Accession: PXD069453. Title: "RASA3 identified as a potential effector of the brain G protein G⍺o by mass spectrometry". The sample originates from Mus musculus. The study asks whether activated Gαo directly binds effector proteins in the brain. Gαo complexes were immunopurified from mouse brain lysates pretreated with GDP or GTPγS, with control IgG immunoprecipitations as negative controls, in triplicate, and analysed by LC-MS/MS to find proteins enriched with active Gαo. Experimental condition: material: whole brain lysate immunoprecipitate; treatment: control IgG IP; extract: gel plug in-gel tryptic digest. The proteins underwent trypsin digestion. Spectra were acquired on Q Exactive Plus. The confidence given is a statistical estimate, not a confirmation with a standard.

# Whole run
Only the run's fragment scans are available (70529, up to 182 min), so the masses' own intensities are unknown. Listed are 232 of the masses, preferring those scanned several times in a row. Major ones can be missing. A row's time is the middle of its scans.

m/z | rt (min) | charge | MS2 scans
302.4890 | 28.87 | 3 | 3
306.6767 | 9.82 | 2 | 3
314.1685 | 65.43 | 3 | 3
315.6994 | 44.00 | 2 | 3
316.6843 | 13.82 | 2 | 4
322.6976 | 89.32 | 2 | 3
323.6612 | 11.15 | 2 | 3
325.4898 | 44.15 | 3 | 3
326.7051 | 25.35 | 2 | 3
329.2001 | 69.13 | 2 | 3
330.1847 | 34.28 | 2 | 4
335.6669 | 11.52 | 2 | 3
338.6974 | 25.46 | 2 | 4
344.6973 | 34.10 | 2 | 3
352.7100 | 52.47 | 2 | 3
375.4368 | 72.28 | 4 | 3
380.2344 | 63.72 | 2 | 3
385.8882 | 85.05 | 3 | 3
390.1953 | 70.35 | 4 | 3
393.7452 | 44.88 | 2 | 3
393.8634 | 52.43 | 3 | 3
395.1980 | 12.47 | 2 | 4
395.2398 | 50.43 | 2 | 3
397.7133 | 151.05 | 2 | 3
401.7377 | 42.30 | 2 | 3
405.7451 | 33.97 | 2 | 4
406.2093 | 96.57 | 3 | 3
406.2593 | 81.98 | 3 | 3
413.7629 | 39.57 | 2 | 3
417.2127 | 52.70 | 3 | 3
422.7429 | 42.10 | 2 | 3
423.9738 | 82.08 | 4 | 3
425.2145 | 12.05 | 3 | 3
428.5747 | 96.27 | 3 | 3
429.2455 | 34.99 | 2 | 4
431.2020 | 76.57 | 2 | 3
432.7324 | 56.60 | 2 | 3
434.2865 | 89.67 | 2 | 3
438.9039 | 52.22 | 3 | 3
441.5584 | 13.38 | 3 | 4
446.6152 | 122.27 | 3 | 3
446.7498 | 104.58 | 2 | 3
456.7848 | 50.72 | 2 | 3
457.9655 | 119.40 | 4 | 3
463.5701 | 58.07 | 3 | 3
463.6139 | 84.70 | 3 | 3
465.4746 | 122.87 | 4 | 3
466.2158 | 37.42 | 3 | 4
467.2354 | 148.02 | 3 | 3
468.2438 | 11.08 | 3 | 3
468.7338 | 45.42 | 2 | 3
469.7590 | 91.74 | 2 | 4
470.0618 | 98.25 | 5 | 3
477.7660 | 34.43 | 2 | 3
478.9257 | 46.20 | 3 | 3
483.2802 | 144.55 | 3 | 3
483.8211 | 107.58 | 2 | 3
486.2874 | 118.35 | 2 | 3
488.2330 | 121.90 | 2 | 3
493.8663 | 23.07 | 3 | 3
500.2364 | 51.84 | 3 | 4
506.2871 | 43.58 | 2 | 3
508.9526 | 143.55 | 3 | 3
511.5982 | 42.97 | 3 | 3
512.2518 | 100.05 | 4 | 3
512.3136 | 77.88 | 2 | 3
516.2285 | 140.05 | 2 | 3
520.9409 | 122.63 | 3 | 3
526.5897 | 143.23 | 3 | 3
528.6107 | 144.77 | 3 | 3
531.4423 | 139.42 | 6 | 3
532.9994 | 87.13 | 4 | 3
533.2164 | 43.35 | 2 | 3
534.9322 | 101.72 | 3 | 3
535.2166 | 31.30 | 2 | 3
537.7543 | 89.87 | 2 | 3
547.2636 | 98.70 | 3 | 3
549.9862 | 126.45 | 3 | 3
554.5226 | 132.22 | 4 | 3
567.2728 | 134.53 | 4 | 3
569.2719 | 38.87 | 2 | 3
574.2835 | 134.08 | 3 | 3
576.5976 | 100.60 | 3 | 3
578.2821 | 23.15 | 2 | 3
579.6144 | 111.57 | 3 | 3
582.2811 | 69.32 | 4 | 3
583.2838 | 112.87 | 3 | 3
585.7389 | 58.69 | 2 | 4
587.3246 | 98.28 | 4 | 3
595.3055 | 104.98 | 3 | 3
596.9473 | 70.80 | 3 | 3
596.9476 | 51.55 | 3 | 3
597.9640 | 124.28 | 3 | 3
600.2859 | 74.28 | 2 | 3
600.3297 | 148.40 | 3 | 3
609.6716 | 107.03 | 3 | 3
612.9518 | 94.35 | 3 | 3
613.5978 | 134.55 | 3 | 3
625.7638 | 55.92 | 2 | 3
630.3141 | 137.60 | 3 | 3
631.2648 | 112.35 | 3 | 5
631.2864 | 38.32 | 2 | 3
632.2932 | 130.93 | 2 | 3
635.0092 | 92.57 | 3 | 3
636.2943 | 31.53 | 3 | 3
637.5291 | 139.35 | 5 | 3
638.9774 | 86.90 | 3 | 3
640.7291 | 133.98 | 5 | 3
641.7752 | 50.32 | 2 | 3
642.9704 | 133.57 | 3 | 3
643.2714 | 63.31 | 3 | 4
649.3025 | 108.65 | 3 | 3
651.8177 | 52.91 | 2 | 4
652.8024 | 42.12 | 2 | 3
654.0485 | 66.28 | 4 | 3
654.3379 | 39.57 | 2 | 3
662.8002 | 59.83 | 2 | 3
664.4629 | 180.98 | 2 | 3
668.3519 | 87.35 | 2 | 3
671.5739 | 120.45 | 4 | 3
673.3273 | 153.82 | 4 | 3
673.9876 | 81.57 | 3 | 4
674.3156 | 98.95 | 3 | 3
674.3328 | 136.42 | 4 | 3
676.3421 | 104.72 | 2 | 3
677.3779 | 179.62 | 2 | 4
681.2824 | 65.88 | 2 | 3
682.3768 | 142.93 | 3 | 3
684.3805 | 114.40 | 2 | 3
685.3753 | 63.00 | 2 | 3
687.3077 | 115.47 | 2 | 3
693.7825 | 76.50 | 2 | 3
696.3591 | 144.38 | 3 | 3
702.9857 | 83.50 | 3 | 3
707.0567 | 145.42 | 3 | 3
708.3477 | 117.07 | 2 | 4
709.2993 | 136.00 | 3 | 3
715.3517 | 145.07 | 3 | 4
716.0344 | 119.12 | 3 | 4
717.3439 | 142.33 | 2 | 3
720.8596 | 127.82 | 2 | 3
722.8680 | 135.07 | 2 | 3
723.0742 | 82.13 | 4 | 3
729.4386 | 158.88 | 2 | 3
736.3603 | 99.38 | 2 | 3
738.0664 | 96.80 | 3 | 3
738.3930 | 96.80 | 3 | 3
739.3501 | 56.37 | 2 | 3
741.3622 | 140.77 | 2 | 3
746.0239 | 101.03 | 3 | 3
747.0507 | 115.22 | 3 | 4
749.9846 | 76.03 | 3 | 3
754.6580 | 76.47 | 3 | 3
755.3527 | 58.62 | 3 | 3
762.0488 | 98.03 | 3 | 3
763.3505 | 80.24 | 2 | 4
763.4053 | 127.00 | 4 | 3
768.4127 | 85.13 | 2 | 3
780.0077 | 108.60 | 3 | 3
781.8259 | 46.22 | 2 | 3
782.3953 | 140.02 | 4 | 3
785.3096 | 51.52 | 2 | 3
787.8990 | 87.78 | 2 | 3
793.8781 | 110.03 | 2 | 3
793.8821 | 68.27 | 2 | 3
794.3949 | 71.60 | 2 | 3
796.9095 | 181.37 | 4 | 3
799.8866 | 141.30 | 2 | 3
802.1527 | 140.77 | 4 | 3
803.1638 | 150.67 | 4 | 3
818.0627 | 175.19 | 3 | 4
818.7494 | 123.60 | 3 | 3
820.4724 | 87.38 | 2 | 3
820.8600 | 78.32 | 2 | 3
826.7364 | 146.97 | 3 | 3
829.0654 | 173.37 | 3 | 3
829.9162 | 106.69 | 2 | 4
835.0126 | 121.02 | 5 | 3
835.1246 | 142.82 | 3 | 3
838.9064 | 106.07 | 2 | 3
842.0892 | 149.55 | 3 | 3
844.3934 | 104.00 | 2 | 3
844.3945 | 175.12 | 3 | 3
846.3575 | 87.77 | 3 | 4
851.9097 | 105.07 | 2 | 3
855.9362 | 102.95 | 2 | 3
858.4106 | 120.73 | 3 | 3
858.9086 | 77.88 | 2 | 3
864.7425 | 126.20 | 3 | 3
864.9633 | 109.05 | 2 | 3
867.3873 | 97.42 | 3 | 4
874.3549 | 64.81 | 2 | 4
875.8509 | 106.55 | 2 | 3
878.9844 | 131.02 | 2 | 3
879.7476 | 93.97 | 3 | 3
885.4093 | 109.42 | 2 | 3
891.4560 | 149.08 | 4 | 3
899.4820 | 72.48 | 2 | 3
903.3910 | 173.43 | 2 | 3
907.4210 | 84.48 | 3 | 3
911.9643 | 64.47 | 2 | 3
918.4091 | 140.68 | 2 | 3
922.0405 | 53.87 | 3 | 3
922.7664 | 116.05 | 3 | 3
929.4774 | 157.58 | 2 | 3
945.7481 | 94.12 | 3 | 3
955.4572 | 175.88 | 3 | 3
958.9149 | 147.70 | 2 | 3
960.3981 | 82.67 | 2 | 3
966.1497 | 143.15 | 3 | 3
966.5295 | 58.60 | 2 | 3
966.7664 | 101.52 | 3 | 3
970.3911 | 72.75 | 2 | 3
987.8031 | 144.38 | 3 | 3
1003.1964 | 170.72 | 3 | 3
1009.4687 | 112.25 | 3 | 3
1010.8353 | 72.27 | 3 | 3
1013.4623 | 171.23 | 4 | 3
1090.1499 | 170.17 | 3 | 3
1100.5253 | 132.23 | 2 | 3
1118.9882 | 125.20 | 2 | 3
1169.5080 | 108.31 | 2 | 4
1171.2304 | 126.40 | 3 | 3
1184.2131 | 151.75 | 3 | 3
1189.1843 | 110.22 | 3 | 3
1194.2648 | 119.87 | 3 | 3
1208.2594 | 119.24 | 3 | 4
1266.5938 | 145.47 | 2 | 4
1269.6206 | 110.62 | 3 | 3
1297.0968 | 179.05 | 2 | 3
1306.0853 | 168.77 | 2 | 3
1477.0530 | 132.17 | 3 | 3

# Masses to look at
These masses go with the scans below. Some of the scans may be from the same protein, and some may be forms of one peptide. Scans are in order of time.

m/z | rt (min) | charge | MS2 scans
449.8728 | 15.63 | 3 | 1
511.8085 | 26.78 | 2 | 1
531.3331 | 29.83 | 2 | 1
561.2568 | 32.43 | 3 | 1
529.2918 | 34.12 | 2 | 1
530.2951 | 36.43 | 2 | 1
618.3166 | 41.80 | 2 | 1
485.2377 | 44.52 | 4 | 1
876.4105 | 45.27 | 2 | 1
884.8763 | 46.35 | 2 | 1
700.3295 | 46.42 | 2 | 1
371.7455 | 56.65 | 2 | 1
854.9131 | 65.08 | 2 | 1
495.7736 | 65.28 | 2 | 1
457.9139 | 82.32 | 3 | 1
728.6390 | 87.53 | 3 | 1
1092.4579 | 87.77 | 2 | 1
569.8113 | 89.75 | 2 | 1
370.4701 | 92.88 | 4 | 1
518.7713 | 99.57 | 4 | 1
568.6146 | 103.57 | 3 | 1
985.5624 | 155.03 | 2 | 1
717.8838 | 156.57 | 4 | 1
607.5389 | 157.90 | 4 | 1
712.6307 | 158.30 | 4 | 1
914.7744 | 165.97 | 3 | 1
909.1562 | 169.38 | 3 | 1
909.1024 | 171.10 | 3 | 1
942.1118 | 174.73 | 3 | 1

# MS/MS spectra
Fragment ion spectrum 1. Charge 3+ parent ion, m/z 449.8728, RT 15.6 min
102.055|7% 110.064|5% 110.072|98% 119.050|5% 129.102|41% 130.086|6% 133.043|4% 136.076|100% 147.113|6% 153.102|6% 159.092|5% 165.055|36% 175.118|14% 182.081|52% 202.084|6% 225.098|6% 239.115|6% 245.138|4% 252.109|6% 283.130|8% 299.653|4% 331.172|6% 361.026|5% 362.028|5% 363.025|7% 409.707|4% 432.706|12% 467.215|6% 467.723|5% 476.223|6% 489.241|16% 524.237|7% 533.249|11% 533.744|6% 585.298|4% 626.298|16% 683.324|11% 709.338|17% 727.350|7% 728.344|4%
Ranked matches:
* RSSASHTHSNTY 99%
From: Adenomatous polyposis coli protein (Apc, Q61315)
Peak identities:
H immonium: 110.072
Y immonium: 136.076
y1: 182.081
int. SN: 202.084
int. SH: 225.098
int. HT: 239.115
y2: 283.130
b3: 331.172
b8++: 432.706
b9-H2O++: 467.215
b9++: 476.223
b5: 489.241
b10-H2O++: 524.237
b10++: 533.249
b6: 626.298
b7-H2O: 709.338
b7: 727.350

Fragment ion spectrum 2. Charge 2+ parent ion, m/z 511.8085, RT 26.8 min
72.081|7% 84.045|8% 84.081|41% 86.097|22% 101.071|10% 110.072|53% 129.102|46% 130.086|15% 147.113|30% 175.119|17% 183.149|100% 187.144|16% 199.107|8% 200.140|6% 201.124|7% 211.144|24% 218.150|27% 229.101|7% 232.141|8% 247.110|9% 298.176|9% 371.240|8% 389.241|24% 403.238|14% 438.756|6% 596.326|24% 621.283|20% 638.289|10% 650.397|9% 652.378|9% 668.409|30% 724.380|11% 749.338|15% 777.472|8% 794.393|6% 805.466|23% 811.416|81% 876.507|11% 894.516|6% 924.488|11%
Ranked matches:
* TLRPLSHAK 99%
From: SH2 domain-containing protein 5 (Sh2d5, Q8JZW5)
Peak identities:
K-NH3 immonium: 84.081
L/I immonium: 86.097
H immonium: 110.072
y1-H2O: 129.102
y1-NH3: 130.086
y1: 147.113
a2: 187.144
y2-H2O: 200.140
y2-NH3: 201.124
y2: 218.150
int. PLS: 298.176
b3: 371.240
b7++: 403.238
b8++: 438.756
b6-H2O: 650.397
y6: 652.378
b6: 668.409
a7: 777.472
b7: 805.466
b8: 876.507

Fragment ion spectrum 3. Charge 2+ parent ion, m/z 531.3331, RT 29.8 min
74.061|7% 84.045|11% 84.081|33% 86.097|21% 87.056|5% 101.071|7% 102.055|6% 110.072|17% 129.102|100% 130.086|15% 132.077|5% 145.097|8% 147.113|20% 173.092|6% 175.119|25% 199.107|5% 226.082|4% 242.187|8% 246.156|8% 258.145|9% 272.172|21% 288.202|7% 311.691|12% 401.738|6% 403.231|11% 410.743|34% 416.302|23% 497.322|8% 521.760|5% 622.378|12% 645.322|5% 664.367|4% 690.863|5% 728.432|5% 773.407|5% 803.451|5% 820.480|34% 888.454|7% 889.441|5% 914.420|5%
Ranked matches:
* LKPTPPRPR 95%
From: Protein spire homolog 1 (Spire1, Q52KF3)
Peak identities:
T immonium: 74.061
K-NH3 immonium: 84.081
L/I immonium: 86.097
y1: 175.119
b2: 242.187
y2: 272.172
y5++: 311.691
y7-H2O++: 401.738
y7++: 410.743
y5: 622.378
y7-NH3: 803.451
y7: 820.480

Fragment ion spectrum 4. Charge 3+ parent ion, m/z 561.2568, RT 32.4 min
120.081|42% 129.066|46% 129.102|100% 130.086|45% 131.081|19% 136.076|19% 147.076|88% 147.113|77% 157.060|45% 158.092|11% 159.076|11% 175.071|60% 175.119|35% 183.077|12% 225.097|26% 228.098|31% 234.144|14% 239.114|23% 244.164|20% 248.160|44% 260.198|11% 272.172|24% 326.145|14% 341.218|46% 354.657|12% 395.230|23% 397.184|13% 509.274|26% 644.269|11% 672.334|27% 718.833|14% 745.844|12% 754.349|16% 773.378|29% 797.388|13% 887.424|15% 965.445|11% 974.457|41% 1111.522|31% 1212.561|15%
Ranked matches:
* SSASHTHSNTYNFTK 99%
From: Adenomatous polyposis coli protein (Apc, Q61315)
Peak identities:
F immonium: 120.081
y1-H2O: 129.102
y1-NH3: 130.086
int. SA-CO: 131.081
Y immonium: 136.076
a2: 147.076
y1: 147.113
b2-H2O: 157.060
int. SA: 159.076
b2: 175.071
int. SH: 225.097
b3-H2O: 228.098
int. HT: 239.114
y2: 248.160
int. SHT: 326.145
b7++: 354.657
y3: 395.230
int. ASHT: 397.184
y4: 509.274
b12++: 644.269
y5: 672.334
y12++: 718.833
y13++: 754.349
y6: 773.378
y7: 887.424
y8: 974.457
y9: 1111.522
y10: 1212.561

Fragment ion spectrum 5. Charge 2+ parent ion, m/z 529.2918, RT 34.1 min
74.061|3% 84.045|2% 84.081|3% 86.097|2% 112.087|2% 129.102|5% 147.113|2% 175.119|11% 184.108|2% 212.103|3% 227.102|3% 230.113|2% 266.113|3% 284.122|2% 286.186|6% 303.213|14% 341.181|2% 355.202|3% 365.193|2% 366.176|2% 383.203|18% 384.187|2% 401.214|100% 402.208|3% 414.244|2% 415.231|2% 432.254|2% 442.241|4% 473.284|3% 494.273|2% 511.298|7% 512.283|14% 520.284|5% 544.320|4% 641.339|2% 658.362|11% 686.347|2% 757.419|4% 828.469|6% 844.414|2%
Ranked matches:
* QTAVNAAVQR 99%
From: Adenomatous polyposis coli protein (Apc, Q61315)
Peak identities:
T immonium: 74.061
Q-NH3 immonium: 84.045
R-NH3 immonium: 112.087
y1: 175.119
b2-H2O: 212.103
b2: 230.113
b3-NH3: 284.122
y4: 473.284
precursor-H2O++: 520.284
y5: 544.320
y6-NH3: 641.339
y6: 658.362
y8: 828.469

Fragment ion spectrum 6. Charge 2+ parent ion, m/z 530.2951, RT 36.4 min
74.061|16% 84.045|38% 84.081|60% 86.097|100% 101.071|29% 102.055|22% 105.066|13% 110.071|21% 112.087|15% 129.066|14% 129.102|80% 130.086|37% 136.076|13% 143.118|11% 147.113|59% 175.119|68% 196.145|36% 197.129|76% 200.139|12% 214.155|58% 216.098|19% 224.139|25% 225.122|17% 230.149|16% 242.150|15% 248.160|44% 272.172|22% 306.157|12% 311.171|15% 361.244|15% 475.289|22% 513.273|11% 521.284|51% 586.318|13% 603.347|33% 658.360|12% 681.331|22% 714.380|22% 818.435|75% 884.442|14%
Ranked matches:
* QLSQQNLTK 99%
From: Adenomatous polyposis coli protein (Apc, Q61315)
Peak identities:
T immonium: 74.061
Q-NH3 immonium: 84.045
K-NH3 immonium: 84.081
L/I immonium: 86.097
a1: 101.071
y1-H2O: 129.102
y1-NH3: 130.086
y1: 147.113
a2: 214.155
int. SQ: 216.098
b2-H2O: 224.139
b2-NH3: 225.122
y2-H2O: 230.149
b2: 242.150
y2: 248.160
b3-H2O: 311.171
y3: 361.244
y4: 475.289
precursor-H2O++: 521.284
y5-NH3: 586.318
y5: 603.347
b6-H2O: 681.331
y6-NH3: 714.380
y7: 818.435

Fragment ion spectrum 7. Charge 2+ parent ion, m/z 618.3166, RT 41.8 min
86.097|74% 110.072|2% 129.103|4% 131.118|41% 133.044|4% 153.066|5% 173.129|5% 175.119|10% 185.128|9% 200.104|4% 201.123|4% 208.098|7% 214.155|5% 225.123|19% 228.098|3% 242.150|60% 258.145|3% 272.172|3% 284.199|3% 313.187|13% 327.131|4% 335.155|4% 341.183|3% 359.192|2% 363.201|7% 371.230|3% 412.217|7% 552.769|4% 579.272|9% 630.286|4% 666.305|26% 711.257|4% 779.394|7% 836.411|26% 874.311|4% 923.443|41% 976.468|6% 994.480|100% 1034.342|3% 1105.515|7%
Ranked matches:
* LQASGLSSESTR 99%
From: Adenomatous polyposis coli protein (Apc, Q61315)
Peak identities:
L/I immonium: 86.097
int. LS-CO: 173.129
y1: 175.119
int. QA: 200.104
int. LS: 201.123
a2: 214.155
b2-NH3: 225.123
b2: 242.150
int. SGL: 258.145
b3: 313.187
y3: 363.201
y11-H2O++: 552.769
y5: 579.272
y6: 666.305
y7: 779.394
y8: 836.411
y9: 923.443
y10-H2O: 976.468
y10: 994.480
y11-NH3: 1105.515

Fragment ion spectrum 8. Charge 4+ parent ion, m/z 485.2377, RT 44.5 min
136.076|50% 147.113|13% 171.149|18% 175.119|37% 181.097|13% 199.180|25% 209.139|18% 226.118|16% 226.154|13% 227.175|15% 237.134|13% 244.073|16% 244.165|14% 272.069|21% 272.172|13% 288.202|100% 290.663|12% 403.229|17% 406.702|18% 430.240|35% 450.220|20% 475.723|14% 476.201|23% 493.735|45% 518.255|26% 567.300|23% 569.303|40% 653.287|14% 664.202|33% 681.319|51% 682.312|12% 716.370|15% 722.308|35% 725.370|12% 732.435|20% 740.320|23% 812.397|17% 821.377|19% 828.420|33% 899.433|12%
Ranked matches:
* VDHETASVLSSSGTHSAPR 99%
From: Adenomatous polyposis coli protein (Apc, Q61315)
Peak identities:
y1: 175.119
y2: 272.172
y8++: 406.702
y4: 430.240
y9++: 450.220
y10++: 493.735
y5: 567.300
b6: 653.287
b7-H2O: 722.308
y7: 725.370
b7: 740.320
y8: 812.397
b8-H2O: 821.377
y9: 899.433

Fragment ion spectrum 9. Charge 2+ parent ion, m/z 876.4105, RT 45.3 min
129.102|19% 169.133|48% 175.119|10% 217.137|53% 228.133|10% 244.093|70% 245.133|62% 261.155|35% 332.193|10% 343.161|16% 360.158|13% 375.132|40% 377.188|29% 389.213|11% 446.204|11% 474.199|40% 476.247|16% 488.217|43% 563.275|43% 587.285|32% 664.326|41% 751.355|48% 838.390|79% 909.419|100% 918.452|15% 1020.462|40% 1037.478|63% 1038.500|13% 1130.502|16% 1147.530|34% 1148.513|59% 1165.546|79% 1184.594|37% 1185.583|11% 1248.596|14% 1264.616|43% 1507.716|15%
Ranked matches:
* IMDQVQQASSTSSGANK 90%
From: Adenomatous polyposis coli protein (Apc, Q61315)
Peak identities:
y1-H2O: 129.102
a2: 217.137
int. QV: 228.133
int. DQ: 244.093
b2: 245.133
y2: 261.155
y3: 332.193
int. DQV: 343.161
b3: 360.158
int. MDQ: 375.132
y4: 389.213
y10-H2O++: 446.204
int. MDQV: 474.199
y5: 476.247
b4: 488.217
y6: 563.275
b5: 587.285
y7: 664.326
y8: 751.355
y9: 838.390
y10: 909.419
y11-NH3: 1020.462
y11: 1037.478
y12-H2O: 1147.530
y12-NH3: 1148.513
y12: 1165.546
y13: 1264.616
y15: 1507.716

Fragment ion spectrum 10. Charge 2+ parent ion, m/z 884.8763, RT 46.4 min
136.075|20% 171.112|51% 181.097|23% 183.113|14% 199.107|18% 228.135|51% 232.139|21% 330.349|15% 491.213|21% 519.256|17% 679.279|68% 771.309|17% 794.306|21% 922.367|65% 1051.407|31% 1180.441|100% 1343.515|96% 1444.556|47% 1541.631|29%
Ranked matches:
* LNPTYEEQDC(+57.02)GTEGR 99%
From: SH2 domain-containing protein 5 (Sh2d5, Q8JZW5)
Peak identities:
Y immonium: 136.075
int. PT-CO: 171.112
int. PT-H2O: 181.097
int. PT: 199.107
b2: 228.135
y2: 232.139
int. PTYE: 491.213
y5: 519.256
y6: 679.279
y13++: 771.309
y7: 794.306
y8: 922.367
y9: 1051.407
y10: 1180.441
y11: 1343.515
y12: 1444.556
y13: 1541.631

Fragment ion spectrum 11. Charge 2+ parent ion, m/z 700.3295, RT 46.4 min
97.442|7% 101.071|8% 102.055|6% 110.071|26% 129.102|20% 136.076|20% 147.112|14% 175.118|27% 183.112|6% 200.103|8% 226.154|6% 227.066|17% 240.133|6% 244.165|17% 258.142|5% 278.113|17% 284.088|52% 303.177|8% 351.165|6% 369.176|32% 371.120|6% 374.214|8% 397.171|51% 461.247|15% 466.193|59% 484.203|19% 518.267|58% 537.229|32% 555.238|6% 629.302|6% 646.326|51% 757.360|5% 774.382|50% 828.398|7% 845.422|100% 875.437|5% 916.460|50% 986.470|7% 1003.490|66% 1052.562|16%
Ranked matches:
* EN(-17.03)GLSAAQQGSAQR 70%
From: Protein spire homolog 1 (Spire1, Q52KF3), if the peptide is right
Peak identities:
Q immonium: 101.071
a1: 102.055
y1: 175.118
int. AQ: 200.103
b2: 227.066
int. GLS-H2O: 240.133
int. GLS: 258.142
b3: 284.088
y2: 303.177
a4: 369.176
y3: 374.214
b4: 397.171
y4: 461.247
b5-H2O: 466.193
b5: 484.203
y5: 518.267
b6-H2O: 537.229
b6: 555.238
y6-NH3: 629.302
y6: 646.326
y7-NH3: 757.360
y7: 774.382
y8-NH3: 828.398
y8: 845.422
y9: 916.460
y10-NH3: 986.470
y10: 1003.490

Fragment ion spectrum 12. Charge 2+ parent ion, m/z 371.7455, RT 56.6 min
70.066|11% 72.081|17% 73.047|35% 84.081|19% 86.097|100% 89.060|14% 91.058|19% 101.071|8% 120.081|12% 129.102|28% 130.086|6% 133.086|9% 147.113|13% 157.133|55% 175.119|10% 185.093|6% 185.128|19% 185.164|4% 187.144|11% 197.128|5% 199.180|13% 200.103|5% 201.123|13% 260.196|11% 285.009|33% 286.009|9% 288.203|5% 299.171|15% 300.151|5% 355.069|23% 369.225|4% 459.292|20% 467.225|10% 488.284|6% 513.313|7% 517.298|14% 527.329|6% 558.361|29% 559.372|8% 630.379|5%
Ranked matches:
* ALVAQLK 95%
From: Adenomatous polyposis coli protein (Apc, Q61315)
Peak identities:
V immonium: 72.081
K-NH3 immonium: 84.081
L/I immonium: 86.097
Q immonium: 101.071
y1-H2O: 129.102
y1-NH3: 130.086
y1: 147.113
a2: 157.133
b2: 185.128
int. AQ: 200.103
y2: 260.196
int. VAQ: 299.171
y4: 459.292
y5: 558.361

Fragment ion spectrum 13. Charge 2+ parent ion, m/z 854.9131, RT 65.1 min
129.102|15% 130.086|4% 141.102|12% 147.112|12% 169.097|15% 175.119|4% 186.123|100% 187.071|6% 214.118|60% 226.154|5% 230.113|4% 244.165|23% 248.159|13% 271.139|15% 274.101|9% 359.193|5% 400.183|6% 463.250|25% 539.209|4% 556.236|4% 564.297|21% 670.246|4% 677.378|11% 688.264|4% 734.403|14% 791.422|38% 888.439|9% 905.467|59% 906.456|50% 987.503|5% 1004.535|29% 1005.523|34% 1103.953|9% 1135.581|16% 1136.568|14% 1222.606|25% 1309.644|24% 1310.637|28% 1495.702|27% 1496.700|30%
Ranked matches:
* NVGESSMVNGGLTSQTK 99%
From: Protein spire homolog 1 (Spire1, Q52KF3)
Peak identities:
y1-H2O: 129.102
y1-NH3: 130.086
y1: 147.112
a2: 186.123
int. GE: 187.071
b2: 214.118
int. QT: 230.113
y2: 248.159
b3: 271.139
int. GES: 274.101
y3-NH3: 359.193
b4: 400.183
y4: 463.250
b6-H2O: 556.236
y5: 564.297
y6: 677.378
b7-NH3: 688.264
y7: 734.403
y8: 791.422
y9-NH3: 888.439
y9: 905.467
y10-NH3: 987.503
y10: 1004.535
y11: 1135.581
y12: 1222.606
y13: 1309.644
y13 isotope: 1310.637
y15: 1495.702
y15 isotope: 1496.700

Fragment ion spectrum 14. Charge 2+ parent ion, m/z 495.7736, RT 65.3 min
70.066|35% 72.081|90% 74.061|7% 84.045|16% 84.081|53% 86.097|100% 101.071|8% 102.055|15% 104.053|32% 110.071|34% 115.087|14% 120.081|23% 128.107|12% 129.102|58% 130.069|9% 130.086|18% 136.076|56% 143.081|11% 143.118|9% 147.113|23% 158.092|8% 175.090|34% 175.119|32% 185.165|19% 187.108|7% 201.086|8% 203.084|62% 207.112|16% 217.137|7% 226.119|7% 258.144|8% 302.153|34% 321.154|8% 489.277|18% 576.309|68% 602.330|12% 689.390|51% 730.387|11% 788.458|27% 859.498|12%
Ranked matches:
* MAVISGVGTR 99%
From: Elongator complex protein 3 (Elp3, Q9CZX0)
Peak identities:
V immonium: 72.081
T immonium: 74.061
L/I immonium: 86.097
M immonium: 104.053
y1-NH3: 158.092
a2: 175.090
y1: 175.119
b2: 203.084
int. ISG: 258.144
b3: 302.153
y5: 489.277
y6: 576.309
y7: 689.390
y8: 788.458
y9: 859.498

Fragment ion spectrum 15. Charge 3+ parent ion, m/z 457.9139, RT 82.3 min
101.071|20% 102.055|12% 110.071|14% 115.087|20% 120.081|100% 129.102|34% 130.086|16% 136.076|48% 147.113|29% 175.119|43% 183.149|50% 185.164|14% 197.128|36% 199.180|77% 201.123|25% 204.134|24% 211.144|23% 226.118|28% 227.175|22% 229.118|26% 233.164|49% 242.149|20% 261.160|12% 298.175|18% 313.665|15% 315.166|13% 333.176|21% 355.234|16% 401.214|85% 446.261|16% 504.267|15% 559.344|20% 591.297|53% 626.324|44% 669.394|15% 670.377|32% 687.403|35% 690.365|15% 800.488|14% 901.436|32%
Ranked matches:
* FLPISSTPQPER 90%
From: Protein spire homolog 1 (Spire1, Q52KF3)
Peak identities:
Q immonium: 101.071
E immonium: 102.055
F immonium: 120.081
y1: 175.119
a2: 233.164
b2: 261.160
int. PIS: 298.175
y5++: 313.665
y3: 401.214
y5: 626.324
y8: 901.436

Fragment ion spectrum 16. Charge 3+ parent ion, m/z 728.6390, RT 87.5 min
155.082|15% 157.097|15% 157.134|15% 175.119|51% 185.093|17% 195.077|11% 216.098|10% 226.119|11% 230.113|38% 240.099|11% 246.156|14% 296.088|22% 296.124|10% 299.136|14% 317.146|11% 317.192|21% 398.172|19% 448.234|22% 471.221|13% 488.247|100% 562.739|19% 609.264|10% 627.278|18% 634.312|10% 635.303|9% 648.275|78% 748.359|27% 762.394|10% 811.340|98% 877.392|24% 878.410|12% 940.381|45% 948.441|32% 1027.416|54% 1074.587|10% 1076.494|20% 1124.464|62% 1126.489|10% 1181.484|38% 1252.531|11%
Ranked matches:
* TQSFYMSSAGPSEYC(+57.02)PSER 99%
From: Protein spire homolog 1 (Spire1, Q52KF3)
Peak identities:
int. GP: 155.082
int. PS-CO: 157.097
y1: 175.119
int. PS: 185.093
int. QS: 216.098
int. AGP: 226.119
b2: 230.113
b3-H2O: 299.136
b3: 317.146
int. SFY: 398.172
y4-NH3: 471.221
y4: 488.247
y9++: 562.739
b5-H2O: 609.264
b5: 627.278
y5: 648.275
y6: 811.340
y7: 940.381
y8: 1027.416
y9: 1124.464
y10: 1181.484
y11: 1252.531

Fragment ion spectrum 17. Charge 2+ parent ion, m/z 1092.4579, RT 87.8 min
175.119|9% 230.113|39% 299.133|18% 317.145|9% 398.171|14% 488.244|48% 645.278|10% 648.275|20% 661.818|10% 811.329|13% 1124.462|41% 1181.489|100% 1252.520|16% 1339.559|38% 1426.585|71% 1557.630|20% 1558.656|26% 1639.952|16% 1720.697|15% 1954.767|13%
Same neutral mass as scan 16, at another charge and at about the same time. The peaks in common include scan 16's b3, y1, y4, y5, y6, y9, y10 and y11.
Ranked matches:
* TQSFYMSSAGPSEYC(+57.02)PSER 99%
From: Protein spire homolog 1 (Spire1, Q52KF3)
Peak identities:
y1: 175.119
b2: 230.113
b3-H2O: 299.133
b3: 317.145
int. SFY: 398.171
y4: 488.244
y5: 648.275
y6: 811.329
y9: 1124.462
y10: 1181.489
y11: 1252.520
y12: 1339.559
y13: 1426.585
y14: 1557.630
y15: 1720.697
y17: 1954.767

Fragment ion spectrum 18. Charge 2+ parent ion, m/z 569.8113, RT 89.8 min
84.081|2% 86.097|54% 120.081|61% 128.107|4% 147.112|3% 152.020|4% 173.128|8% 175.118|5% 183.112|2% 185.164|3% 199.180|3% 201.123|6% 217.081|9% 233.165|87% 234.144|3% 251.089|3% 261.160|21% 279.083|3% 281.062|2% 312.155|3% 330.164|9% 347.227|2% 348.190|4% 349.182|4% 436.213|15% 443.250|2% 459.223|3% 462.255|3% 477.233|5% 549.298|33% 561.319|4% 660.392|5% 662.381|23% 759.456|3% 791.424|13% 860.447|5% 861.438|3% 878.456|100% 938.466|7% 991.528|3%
Ranked matches:
* FISEIISSSR 99%
From: Protein spire homolog 1 (Spire1, Q52KF3)
Peak identities:
L/I immonium: 86.097
F immonium: 120.081
int. IS-CO: 173.128
y1: 175.118
int. IS-H2O: 183.112
int. IS: 201.123
int. SE: 217.081
a2: 233.165
b2: 261.160
int. ISE-H2O: 312.155
int. ISE: 330.164
b3: 348.190
y3: 349.182
y4: 436.213
int. ISEI: 443.250
b4-H2O: 459.223
b4: 477.233
y5: 549.298
y6: 662.381
y7: 791.424
y8-H2O: 860.447
y8: 878.456

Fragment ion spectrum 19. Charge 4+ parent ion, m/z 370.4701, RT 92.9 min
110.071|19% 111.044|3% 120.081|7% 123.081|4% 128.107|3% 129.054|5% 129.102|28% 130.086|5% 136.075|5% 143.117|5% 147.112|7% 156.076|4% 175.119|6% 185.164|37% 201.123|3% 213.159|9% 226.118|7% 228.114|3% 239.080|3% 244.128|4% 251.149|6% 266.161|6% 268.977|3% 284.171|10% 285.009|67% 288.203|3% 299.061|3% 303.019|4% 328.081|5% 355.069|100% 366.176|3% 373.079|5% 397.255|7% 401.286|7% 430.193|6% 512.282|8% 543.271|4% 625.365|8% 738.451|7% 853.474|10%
Ranked matches:
* VLVADKDLLDLHK 99%
From: Acidic fibroblast growth factor intracellular-binding protein (Fibp, Q9JI19)
Peak identities:
H immonium: 110.071
y1-H2O: 129.102
y1-NH3: 130.086
y1: 147.112
a2: 185.164
b2: 213.159
y2-H2O: 266.161
y2: 284.171
int. DLH: 366.176
y3: 397.255
int. ADKD: 430.193
y4: 512.282
y5: 625.365
y6: 738.451
y7: 853.474

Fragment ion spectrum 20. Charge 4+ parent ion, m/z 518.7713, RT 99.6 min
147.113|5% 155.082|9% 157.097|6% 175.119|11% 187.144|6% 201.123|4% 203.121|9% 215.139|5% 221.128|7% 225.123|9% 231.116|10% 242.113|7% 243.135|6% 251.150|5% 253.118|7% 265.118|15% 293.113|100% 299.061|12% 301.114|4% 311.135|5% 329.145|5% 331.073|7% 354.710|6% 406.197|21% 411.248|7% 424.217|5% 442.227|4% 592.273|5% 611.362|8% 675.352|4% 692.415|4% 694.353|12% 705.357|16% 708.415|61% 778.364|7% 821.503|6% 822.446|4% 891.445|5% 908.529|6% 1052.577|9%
Ranked matches:
* YKDANIMSPGSSLPSLHVR 99%
From: Adenomatous polyposis coli protein (Apc, Q61315)
Peak identities:
y1: 175.119
int. SPG: 242.113
int. DAN: 301.114
int. SPGS: 329.145
y6++: 354.710
y3: 411.248
int. PGSSL: 442.227
b5: 592.273
y5: 611.362
y13-H2O++: 675.352
b6: 705.357
y6: 708.415
y7: 821.503
y8: 908.529
y10: 1052.577

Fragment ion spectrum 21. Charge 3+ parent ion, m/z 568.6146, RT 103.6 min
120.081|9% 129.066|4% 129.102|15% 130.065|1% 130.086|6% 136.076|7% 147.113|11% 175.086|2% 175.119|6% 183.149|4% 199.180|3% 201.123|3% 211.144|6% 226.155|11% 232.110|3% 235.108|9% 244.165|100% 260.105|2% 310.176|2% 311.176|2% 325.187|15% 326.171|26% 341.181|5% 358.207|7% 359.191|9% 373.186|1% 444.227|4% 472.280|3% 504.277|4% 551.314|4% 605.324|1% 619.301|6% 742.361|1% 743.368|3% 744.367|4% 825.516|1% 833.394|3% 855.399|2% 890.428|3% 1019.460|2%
Ranked matches:
* C(+57.02)VIALQEGDVDTLDR 90%
From: Catenin alpha-2 (Ctnna2, Q61301)
Peak identities:
y1: 175.119
a2: 232.110
b2: 260.105
b3: 373.186
b4: 444.227
y4: 504.277
y5: 619.301
y7: 833.394
y8: 890.428
y9: 1019.460

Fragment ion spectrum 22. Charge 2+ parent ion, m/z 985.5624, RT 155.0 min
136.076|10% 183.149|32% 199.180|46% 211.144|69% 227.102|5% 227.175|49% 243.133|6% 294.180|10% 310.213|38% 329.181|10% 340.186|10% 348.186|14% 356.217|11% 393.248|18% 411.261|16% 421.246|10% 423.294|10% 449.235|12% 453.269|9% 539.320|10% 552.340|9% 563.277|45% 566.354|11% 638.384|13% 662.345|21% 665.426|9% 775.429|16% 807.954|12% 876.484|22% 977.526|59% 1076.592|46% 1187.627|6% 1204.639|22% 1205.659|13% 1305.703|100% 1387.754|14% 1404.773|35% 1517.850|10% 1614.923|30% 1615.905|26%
Ranked matches:
* LLEPLVTQVTTLVNTSNK 55%
* LLEPLVTQVTTLVNTNSK 40%
From: Catenin alpha-2 (Ctnna2, Q61301), if the peptide is right
Peak identities, assuming the first:
int. PL-CO: 183.149
a2: 199.180
int. PL: 211.144
int. EP: 227.102
b2: 227.175
int. LE: 243.133
int. PLV: 310.213
int. VTQ: 329.181
int. LEP: 340.186
y3: 348.186
b3: 356.217
int. PLVT: 411.261
y4: 449.235
b4: 453.269
int. PLVTQ: 539.320
y5: 563.277
b5: 566.354
int. PLVTQV: 638.384
y6: 662.345
b6: 665.426
y7: 775.429
y15++: 807.954
y8: 876.484
y9: 977.526
y10: 1076.592
y11-NH3: 1187.627
y11: 1204.639
y12: 1305.703
y13: 1404.773
y14: 1517.850

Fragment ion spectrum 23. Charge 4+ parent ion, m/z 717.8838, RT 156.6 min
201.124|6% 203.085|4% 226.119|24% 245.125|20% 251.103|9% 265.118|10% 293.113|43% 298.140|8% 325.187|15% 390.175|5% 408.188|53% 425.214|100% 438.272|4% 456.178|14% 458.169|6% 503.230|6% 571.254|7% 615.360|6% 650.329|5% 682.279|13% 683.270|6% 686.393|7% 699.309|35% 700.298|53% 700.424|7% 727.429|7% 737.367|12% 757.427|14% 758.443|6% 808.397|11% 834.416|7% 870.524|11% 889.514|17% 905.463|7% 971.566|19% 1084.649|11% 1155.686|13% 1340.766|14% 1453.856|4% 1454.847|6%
Ranked matches:
* MAATQIDSLC(+57.02)PQVINAALTLAARPQSK 90%
From: Catenin alpha-2 (Ctnna2, Q61301)
Peak identities:
b2: 203.085
int. PQV: 325.187
int. PQVI: 438.272
b5: 503.230
y5: 615.360
y6: 686.393
y14++: 727.429
y7: 757.427
y8: 870.524
y17++: 889.514
y9: 971.566
y10: 1084.649
y11: 1155.686
y13: 1340.766
y14: 1453.856

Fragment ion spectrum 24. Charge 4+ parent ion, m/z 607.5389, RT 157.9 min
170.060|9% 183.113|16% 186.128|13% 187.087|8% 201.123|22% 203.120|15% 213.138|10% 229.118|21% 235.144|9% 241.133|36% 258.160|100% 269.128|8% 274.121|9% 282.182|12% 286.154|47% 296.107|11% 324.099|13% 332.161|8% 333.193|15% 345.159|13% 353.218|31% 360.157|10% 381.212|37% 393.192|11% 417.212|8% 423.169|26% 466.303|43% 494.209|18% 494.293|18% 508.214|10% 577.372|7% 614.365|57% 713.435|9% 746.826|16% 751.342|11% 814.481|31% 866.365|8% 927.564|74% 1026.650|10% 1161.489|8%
Ranked matches:
* VEMVYSLLSMLGTHDKDDMSR 90%
From: Adenomatous polyposis coli protein (Apc, Q61315)
Peak identities:
a2: 201.123
b2: 229.118
a3: 332.161
b3: 360.157
y3: 393.192
y4: 508.214
y13++: 746.826
y6: 751.342
y7: 866.365
y10: 1161.489

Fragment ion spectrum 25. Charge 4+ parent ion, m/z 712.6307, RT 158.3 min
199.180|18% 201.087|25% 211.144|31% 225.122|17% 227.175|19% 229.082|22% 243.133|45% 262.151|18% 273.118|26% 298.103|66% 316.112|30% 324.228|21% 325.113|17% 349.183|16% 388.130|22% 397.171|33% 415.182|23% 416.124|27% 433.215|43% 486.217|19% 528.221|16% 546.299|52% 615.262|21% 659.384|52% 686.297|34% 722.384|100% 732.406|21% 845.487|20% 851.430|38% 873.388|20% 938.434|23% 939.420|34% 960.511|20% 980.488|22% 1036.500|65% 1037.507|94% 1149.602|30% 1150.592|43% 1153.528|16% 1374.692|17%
Ranked matches:
* QSGC(+57.02)LPLLIQLLHGNDKDSVLLGNSR 90%
From: Adenomatous polyposis coli protein (Apc, Q61315)
Peak identities:
y2: 262.151
b3: 273.118
int. LPL: 324.228
b4-NH3: 416.124
y4: 433.215
b5-H2O: 528.221
y5: 546.299
y6: 659.384
y8: 845.487
y9: 960.511
y13: 1374.692

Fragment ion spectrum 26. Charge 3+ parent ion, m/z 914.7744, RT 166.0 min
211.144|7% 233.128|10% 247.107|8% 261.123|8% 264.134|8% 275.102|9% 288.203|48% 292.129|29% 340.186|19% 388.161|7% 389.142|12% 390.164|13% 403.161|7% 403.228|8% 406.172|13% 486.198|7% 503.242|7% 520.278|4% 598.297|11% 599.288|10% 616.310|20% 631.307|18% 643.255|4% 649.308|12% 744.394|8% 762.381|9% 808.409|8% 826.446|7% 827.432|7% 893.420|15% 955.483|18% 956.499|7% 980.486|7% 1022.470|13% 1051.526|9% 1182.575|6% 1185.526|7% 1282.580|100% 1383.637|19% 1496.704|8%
Ranked matches:
* QYNPLPIEYQLTPYEMLMDDIR 99%
From: Protein spire homolog 1 (Spire1, Q52KF3)
Peak identities:
int. PL: 211.144
int. PY-CO: 233.128
int. PY: 261.123
a2: 264.134
b2-NH3: 275.102
y2: 288.203
b2: 292.129
int. PIE: 340.186
b3-H2O: 388.161
b3-NH3: 389.142
int. PYE: 390.164
y3: 403.228
b3: 406.172
b4-NH3: 486.198
b5-H2O: 598.297
b5-NH3: 599.288
b5: 616.310
int. PIEYQ: 631.307
int. PIEYQL: 744.394
y6: 762.381
b7: 826.446
y7: 893.420
b8: 955.483
y8: 1022.470
y9: 1185.526
y10: 1282.580
y11: 1383.637
y12: 1496.704

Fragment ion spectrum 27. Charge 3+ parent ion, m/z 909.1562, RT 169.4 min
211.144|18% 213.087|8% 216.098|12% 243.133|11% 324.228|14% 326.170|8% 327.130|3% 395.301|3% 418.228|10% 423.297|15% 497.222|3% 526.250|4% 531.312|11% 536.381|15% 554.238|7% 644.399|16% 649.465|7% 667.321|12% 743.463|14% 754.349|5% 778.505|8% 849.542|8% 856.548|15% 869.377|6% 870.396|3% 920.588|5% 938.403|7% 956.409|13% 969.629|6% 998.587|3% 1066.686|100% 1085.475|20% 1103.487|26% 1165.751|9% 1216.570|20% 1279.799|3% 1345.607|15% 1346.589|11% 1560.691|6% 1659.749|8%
Ranked matches:
* AVMDHISDSFLETNVPLLVLIEAAK 99%
From: Catenin alpha-2 (Ctnna2, Q61301)
Peak identities:
int. PL: 211.144
int. TN: 216.098
int. LE: 243.133
int. PLL: 324.228
y4: 418.228
int. VPLL: 423.297
y5: 531.312
int. PLLVL: 536.381
b5: 554.238
y6: 644.399
int. PLLVLI: 649.465
b6: 667.321
y7: 743.463
b7: 754.349
y8: 856.548
b8: 869.377
b16-NH3++: 870.396
b9-H2O: 938.403
b9: 956.409
y9: 969.629
y10: 1066.686
b10-H2O: 1085.475
b10: 1103.487
y11: 1165.751
b11: 1216.570
y12: 1279.799
b12: 1345.607
b14: 1560.691
b15: 1659.749

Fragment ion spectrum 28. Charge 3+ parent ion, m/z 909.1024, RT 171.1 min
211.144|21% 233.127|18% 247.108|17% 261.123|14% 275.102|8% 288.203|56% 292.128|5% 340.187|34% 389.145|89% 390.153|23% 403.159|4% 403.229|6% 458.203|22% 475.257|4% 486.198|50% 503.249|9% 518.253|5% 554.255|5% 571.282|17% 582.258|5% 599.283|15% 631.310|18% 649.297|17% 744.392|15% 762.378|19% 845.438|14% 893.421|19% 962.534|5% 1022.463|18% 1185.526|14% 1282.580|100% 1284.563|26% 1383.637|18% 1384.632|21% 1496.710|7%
Compared with scan 26, this peptide measures about 17.02 Da lighter. The peaks in common include scan 26's y3, y6, y7, y8, y9, y10, y11 and y12. Shifted by that mass: that scan's b5 to 599.283.
Ranked matches:
* (-17.03)-QYNPLPIEYQLTPYEMLMDDIR 99%
From: Protein spire homolog 1 (Spire1, Q52KF3)
Peak identities:
int. PL: 211.144
int. PY-CO: 233.127
a2: 247.108
int. PY: 261.123
b2: 275.102
y2: 288.203
int. YQ: 292.128
int. PIE: 340.187
b3: 389.145
y3: 403.229
a4: 458.203
int. LTPY: 475.257
b4: 486.198
int. PIEY: 503.249
y4: 518.253
a5: 571.282
b5-NH3: 582.258
b5: 599.283
int. PIEYQ: 631.310
y5: 649.297
int. PIEYQL: 744.392
y6: 762.378
y7: 893.421
y8: 1022.463
y9: 1185.526
y10: 1282.580
y11: 1383.637
y11 isotope: 1384.632
y12: 1496.710

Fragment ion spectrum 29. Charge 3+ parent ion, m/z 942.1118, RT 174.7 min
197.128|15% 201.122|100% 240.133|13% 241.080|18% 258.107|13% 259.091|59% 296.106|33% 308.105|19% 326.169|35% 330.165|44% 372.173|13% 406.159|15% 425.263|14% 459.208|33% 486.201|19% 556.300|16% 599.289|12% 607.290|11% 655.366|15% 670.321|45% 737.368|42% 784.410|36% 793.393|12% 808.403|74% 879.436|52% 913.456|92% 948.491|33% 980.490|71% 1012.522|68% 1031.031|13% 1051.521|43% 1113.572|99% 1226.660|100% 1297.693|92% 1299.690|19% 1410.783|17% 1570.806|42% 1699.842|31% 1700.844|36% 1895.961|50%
Ranked matches:
* SLEEFC(+57.02)YPVEC(+57.02)LALTVEEVMHIR 90%
From: Protein spire homolog 1 (Spire1, Q52KF3)
Peak identities:
int. PV: 197.128
b2: 201.122
int. EE-H2O: 241.080
int. EE: 259.091
int. FC(+57.02): 308.105
int. PVE: 326.169
b3: 330.165
int. EEF: 406.159
y3: 425.263
b4: 459.208
int. PVEC(+57.02): 486.201
y4: 556.300
int. PVEC(+57.02)L: 599.289
y5: 655.366
int. PVEC(+57.02)LA: 670.321
y6: 784.410
y7: 913.456
y16++: 948.491
y8: 1012.522
y9: 1113.572
y10: 1226.660
y11: 1297.693
y12: 1410.783
y13: 1570.806
y14: 1699.842
y14 isotope: 1700.844
y16: 1895.961

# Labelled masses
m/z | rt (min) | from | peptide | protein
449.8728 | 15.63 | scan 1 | RSSASHTHSNTY | Apc
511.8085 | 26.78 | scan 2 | TLRPLSHAK | Sh2d5
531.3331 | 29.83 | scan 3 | LKPTPPRPR | Spire1
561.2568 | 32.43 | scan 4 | SSASHTHSNTYNFTK | Apc
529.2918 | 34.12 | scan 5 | QTAVNAAVQR | Apc
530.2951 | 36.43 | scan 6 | QLSQQNLTK | Apc
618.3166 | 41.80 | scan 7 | LQASGLSSESTR | Apc
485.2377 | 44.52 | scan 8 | VDHETASVLSSSGTHSAPR | Apc
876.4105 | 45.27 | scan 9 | IMDQVQQASSTSSGANK | Apc
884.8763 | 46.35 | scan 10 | LNPTYEEQDC(+57.02)GTEGR | Sh2d5
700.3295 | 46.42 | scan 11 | EN(-17.03)GLSAAQQGSAQR (uncertain) | Spire1, if the peptide is right
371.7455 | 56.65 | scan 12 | ALVAQLK | Apc
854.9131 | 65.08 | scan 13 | NVGESSMVNGGLTSQTK | Spire1
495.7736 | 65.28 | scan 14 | MAVISGVGTR | Elp3
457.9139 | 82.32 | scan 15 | FLPISSTPQPER | Spire1
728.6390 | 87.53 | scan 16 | TQSFYMSSAGPSEYC(+57.02)PSER | Spire1
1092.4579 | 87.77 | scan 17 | TQSFYMSSAGPSEYC(+57.02)PSER | Spire1
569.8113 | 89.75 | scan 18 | FISEIISSSR | Spire1
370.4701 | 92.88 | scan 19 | VLVADKDLLDLHK | Fibp
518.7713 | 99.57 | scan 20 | YKDANIMSPGSSLPSLHVR | Apc
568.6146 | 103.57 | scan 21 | C(+57.02)VIALQEGDVDTLDR | Ctnna2
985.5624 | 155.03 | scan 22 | LLEPLVTQVTTLVNTSNK (uncertain) | Ctnna2, if the peptide is right
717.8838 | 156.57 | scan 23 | MAATQIDSLC(+57.02)PQVINAALTLAARPQSK | Ctnna2
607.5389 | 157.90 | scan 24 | VEMVYSLLSMLGTHDKDDMSR | Apc
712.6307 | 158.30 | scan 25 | QSGC(+57.02)LPLLIQLLHGNDKDSVLLGNSR | Apc
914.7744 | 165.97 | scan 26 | QYNPLPIEYQLTPYEMLMDDIR | Spire1
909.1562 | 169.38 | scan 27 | AVMDHISDSFLETNVPLLVLIEAAK | Ctnna2
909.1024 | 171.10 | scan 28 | (-17.03)-QYNPLPIEYQLTPYEMLMDDIR | Spire1
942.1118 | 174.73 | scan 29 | SLEEFC(+57.02)YPVEC(+57.02)LALTVEEVMHIR | Spire1

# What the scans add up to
- Scans 1, 4, 5, 6, 7, 8, 9, 12, 20, 24 and 25: 11 peptides of Adenomatous polyposis coli protein (Apc, Q61315). These scans cover residues 282-300, 310-330, 347-372, 526-532, 735-753, 922-937, 1335-1346, 1468-1477, 1744-1760 and 2372-2380 of its 2845 residues.
- Scans 2 and 10: 2 peptides of SH2 domain-containing protein 5 (Sh2d5, Q8JZW5). These scans cover residues 394-408 and 412-420 of its 429 residues.
- Scans 3, 13, 15, 16, 17, 18, 26, 28 and 29: 7 peptides of Protein spire homolog 1 (Spire1, Q52KF3). These scans cover residues 135-156, 201-209, 261-277, 345-356, 387-409, 550-559 and 575-593 of its 598 residues. Scan 11 may belong here too.
- Scans 21, 23 and 27: 3 peptides of Catenin alpha-2 (Ctnna2, Q61301). These scans cover residues 383-407, 450-476 and 524-538 of its 953 residues. Scan 22 may belong here too.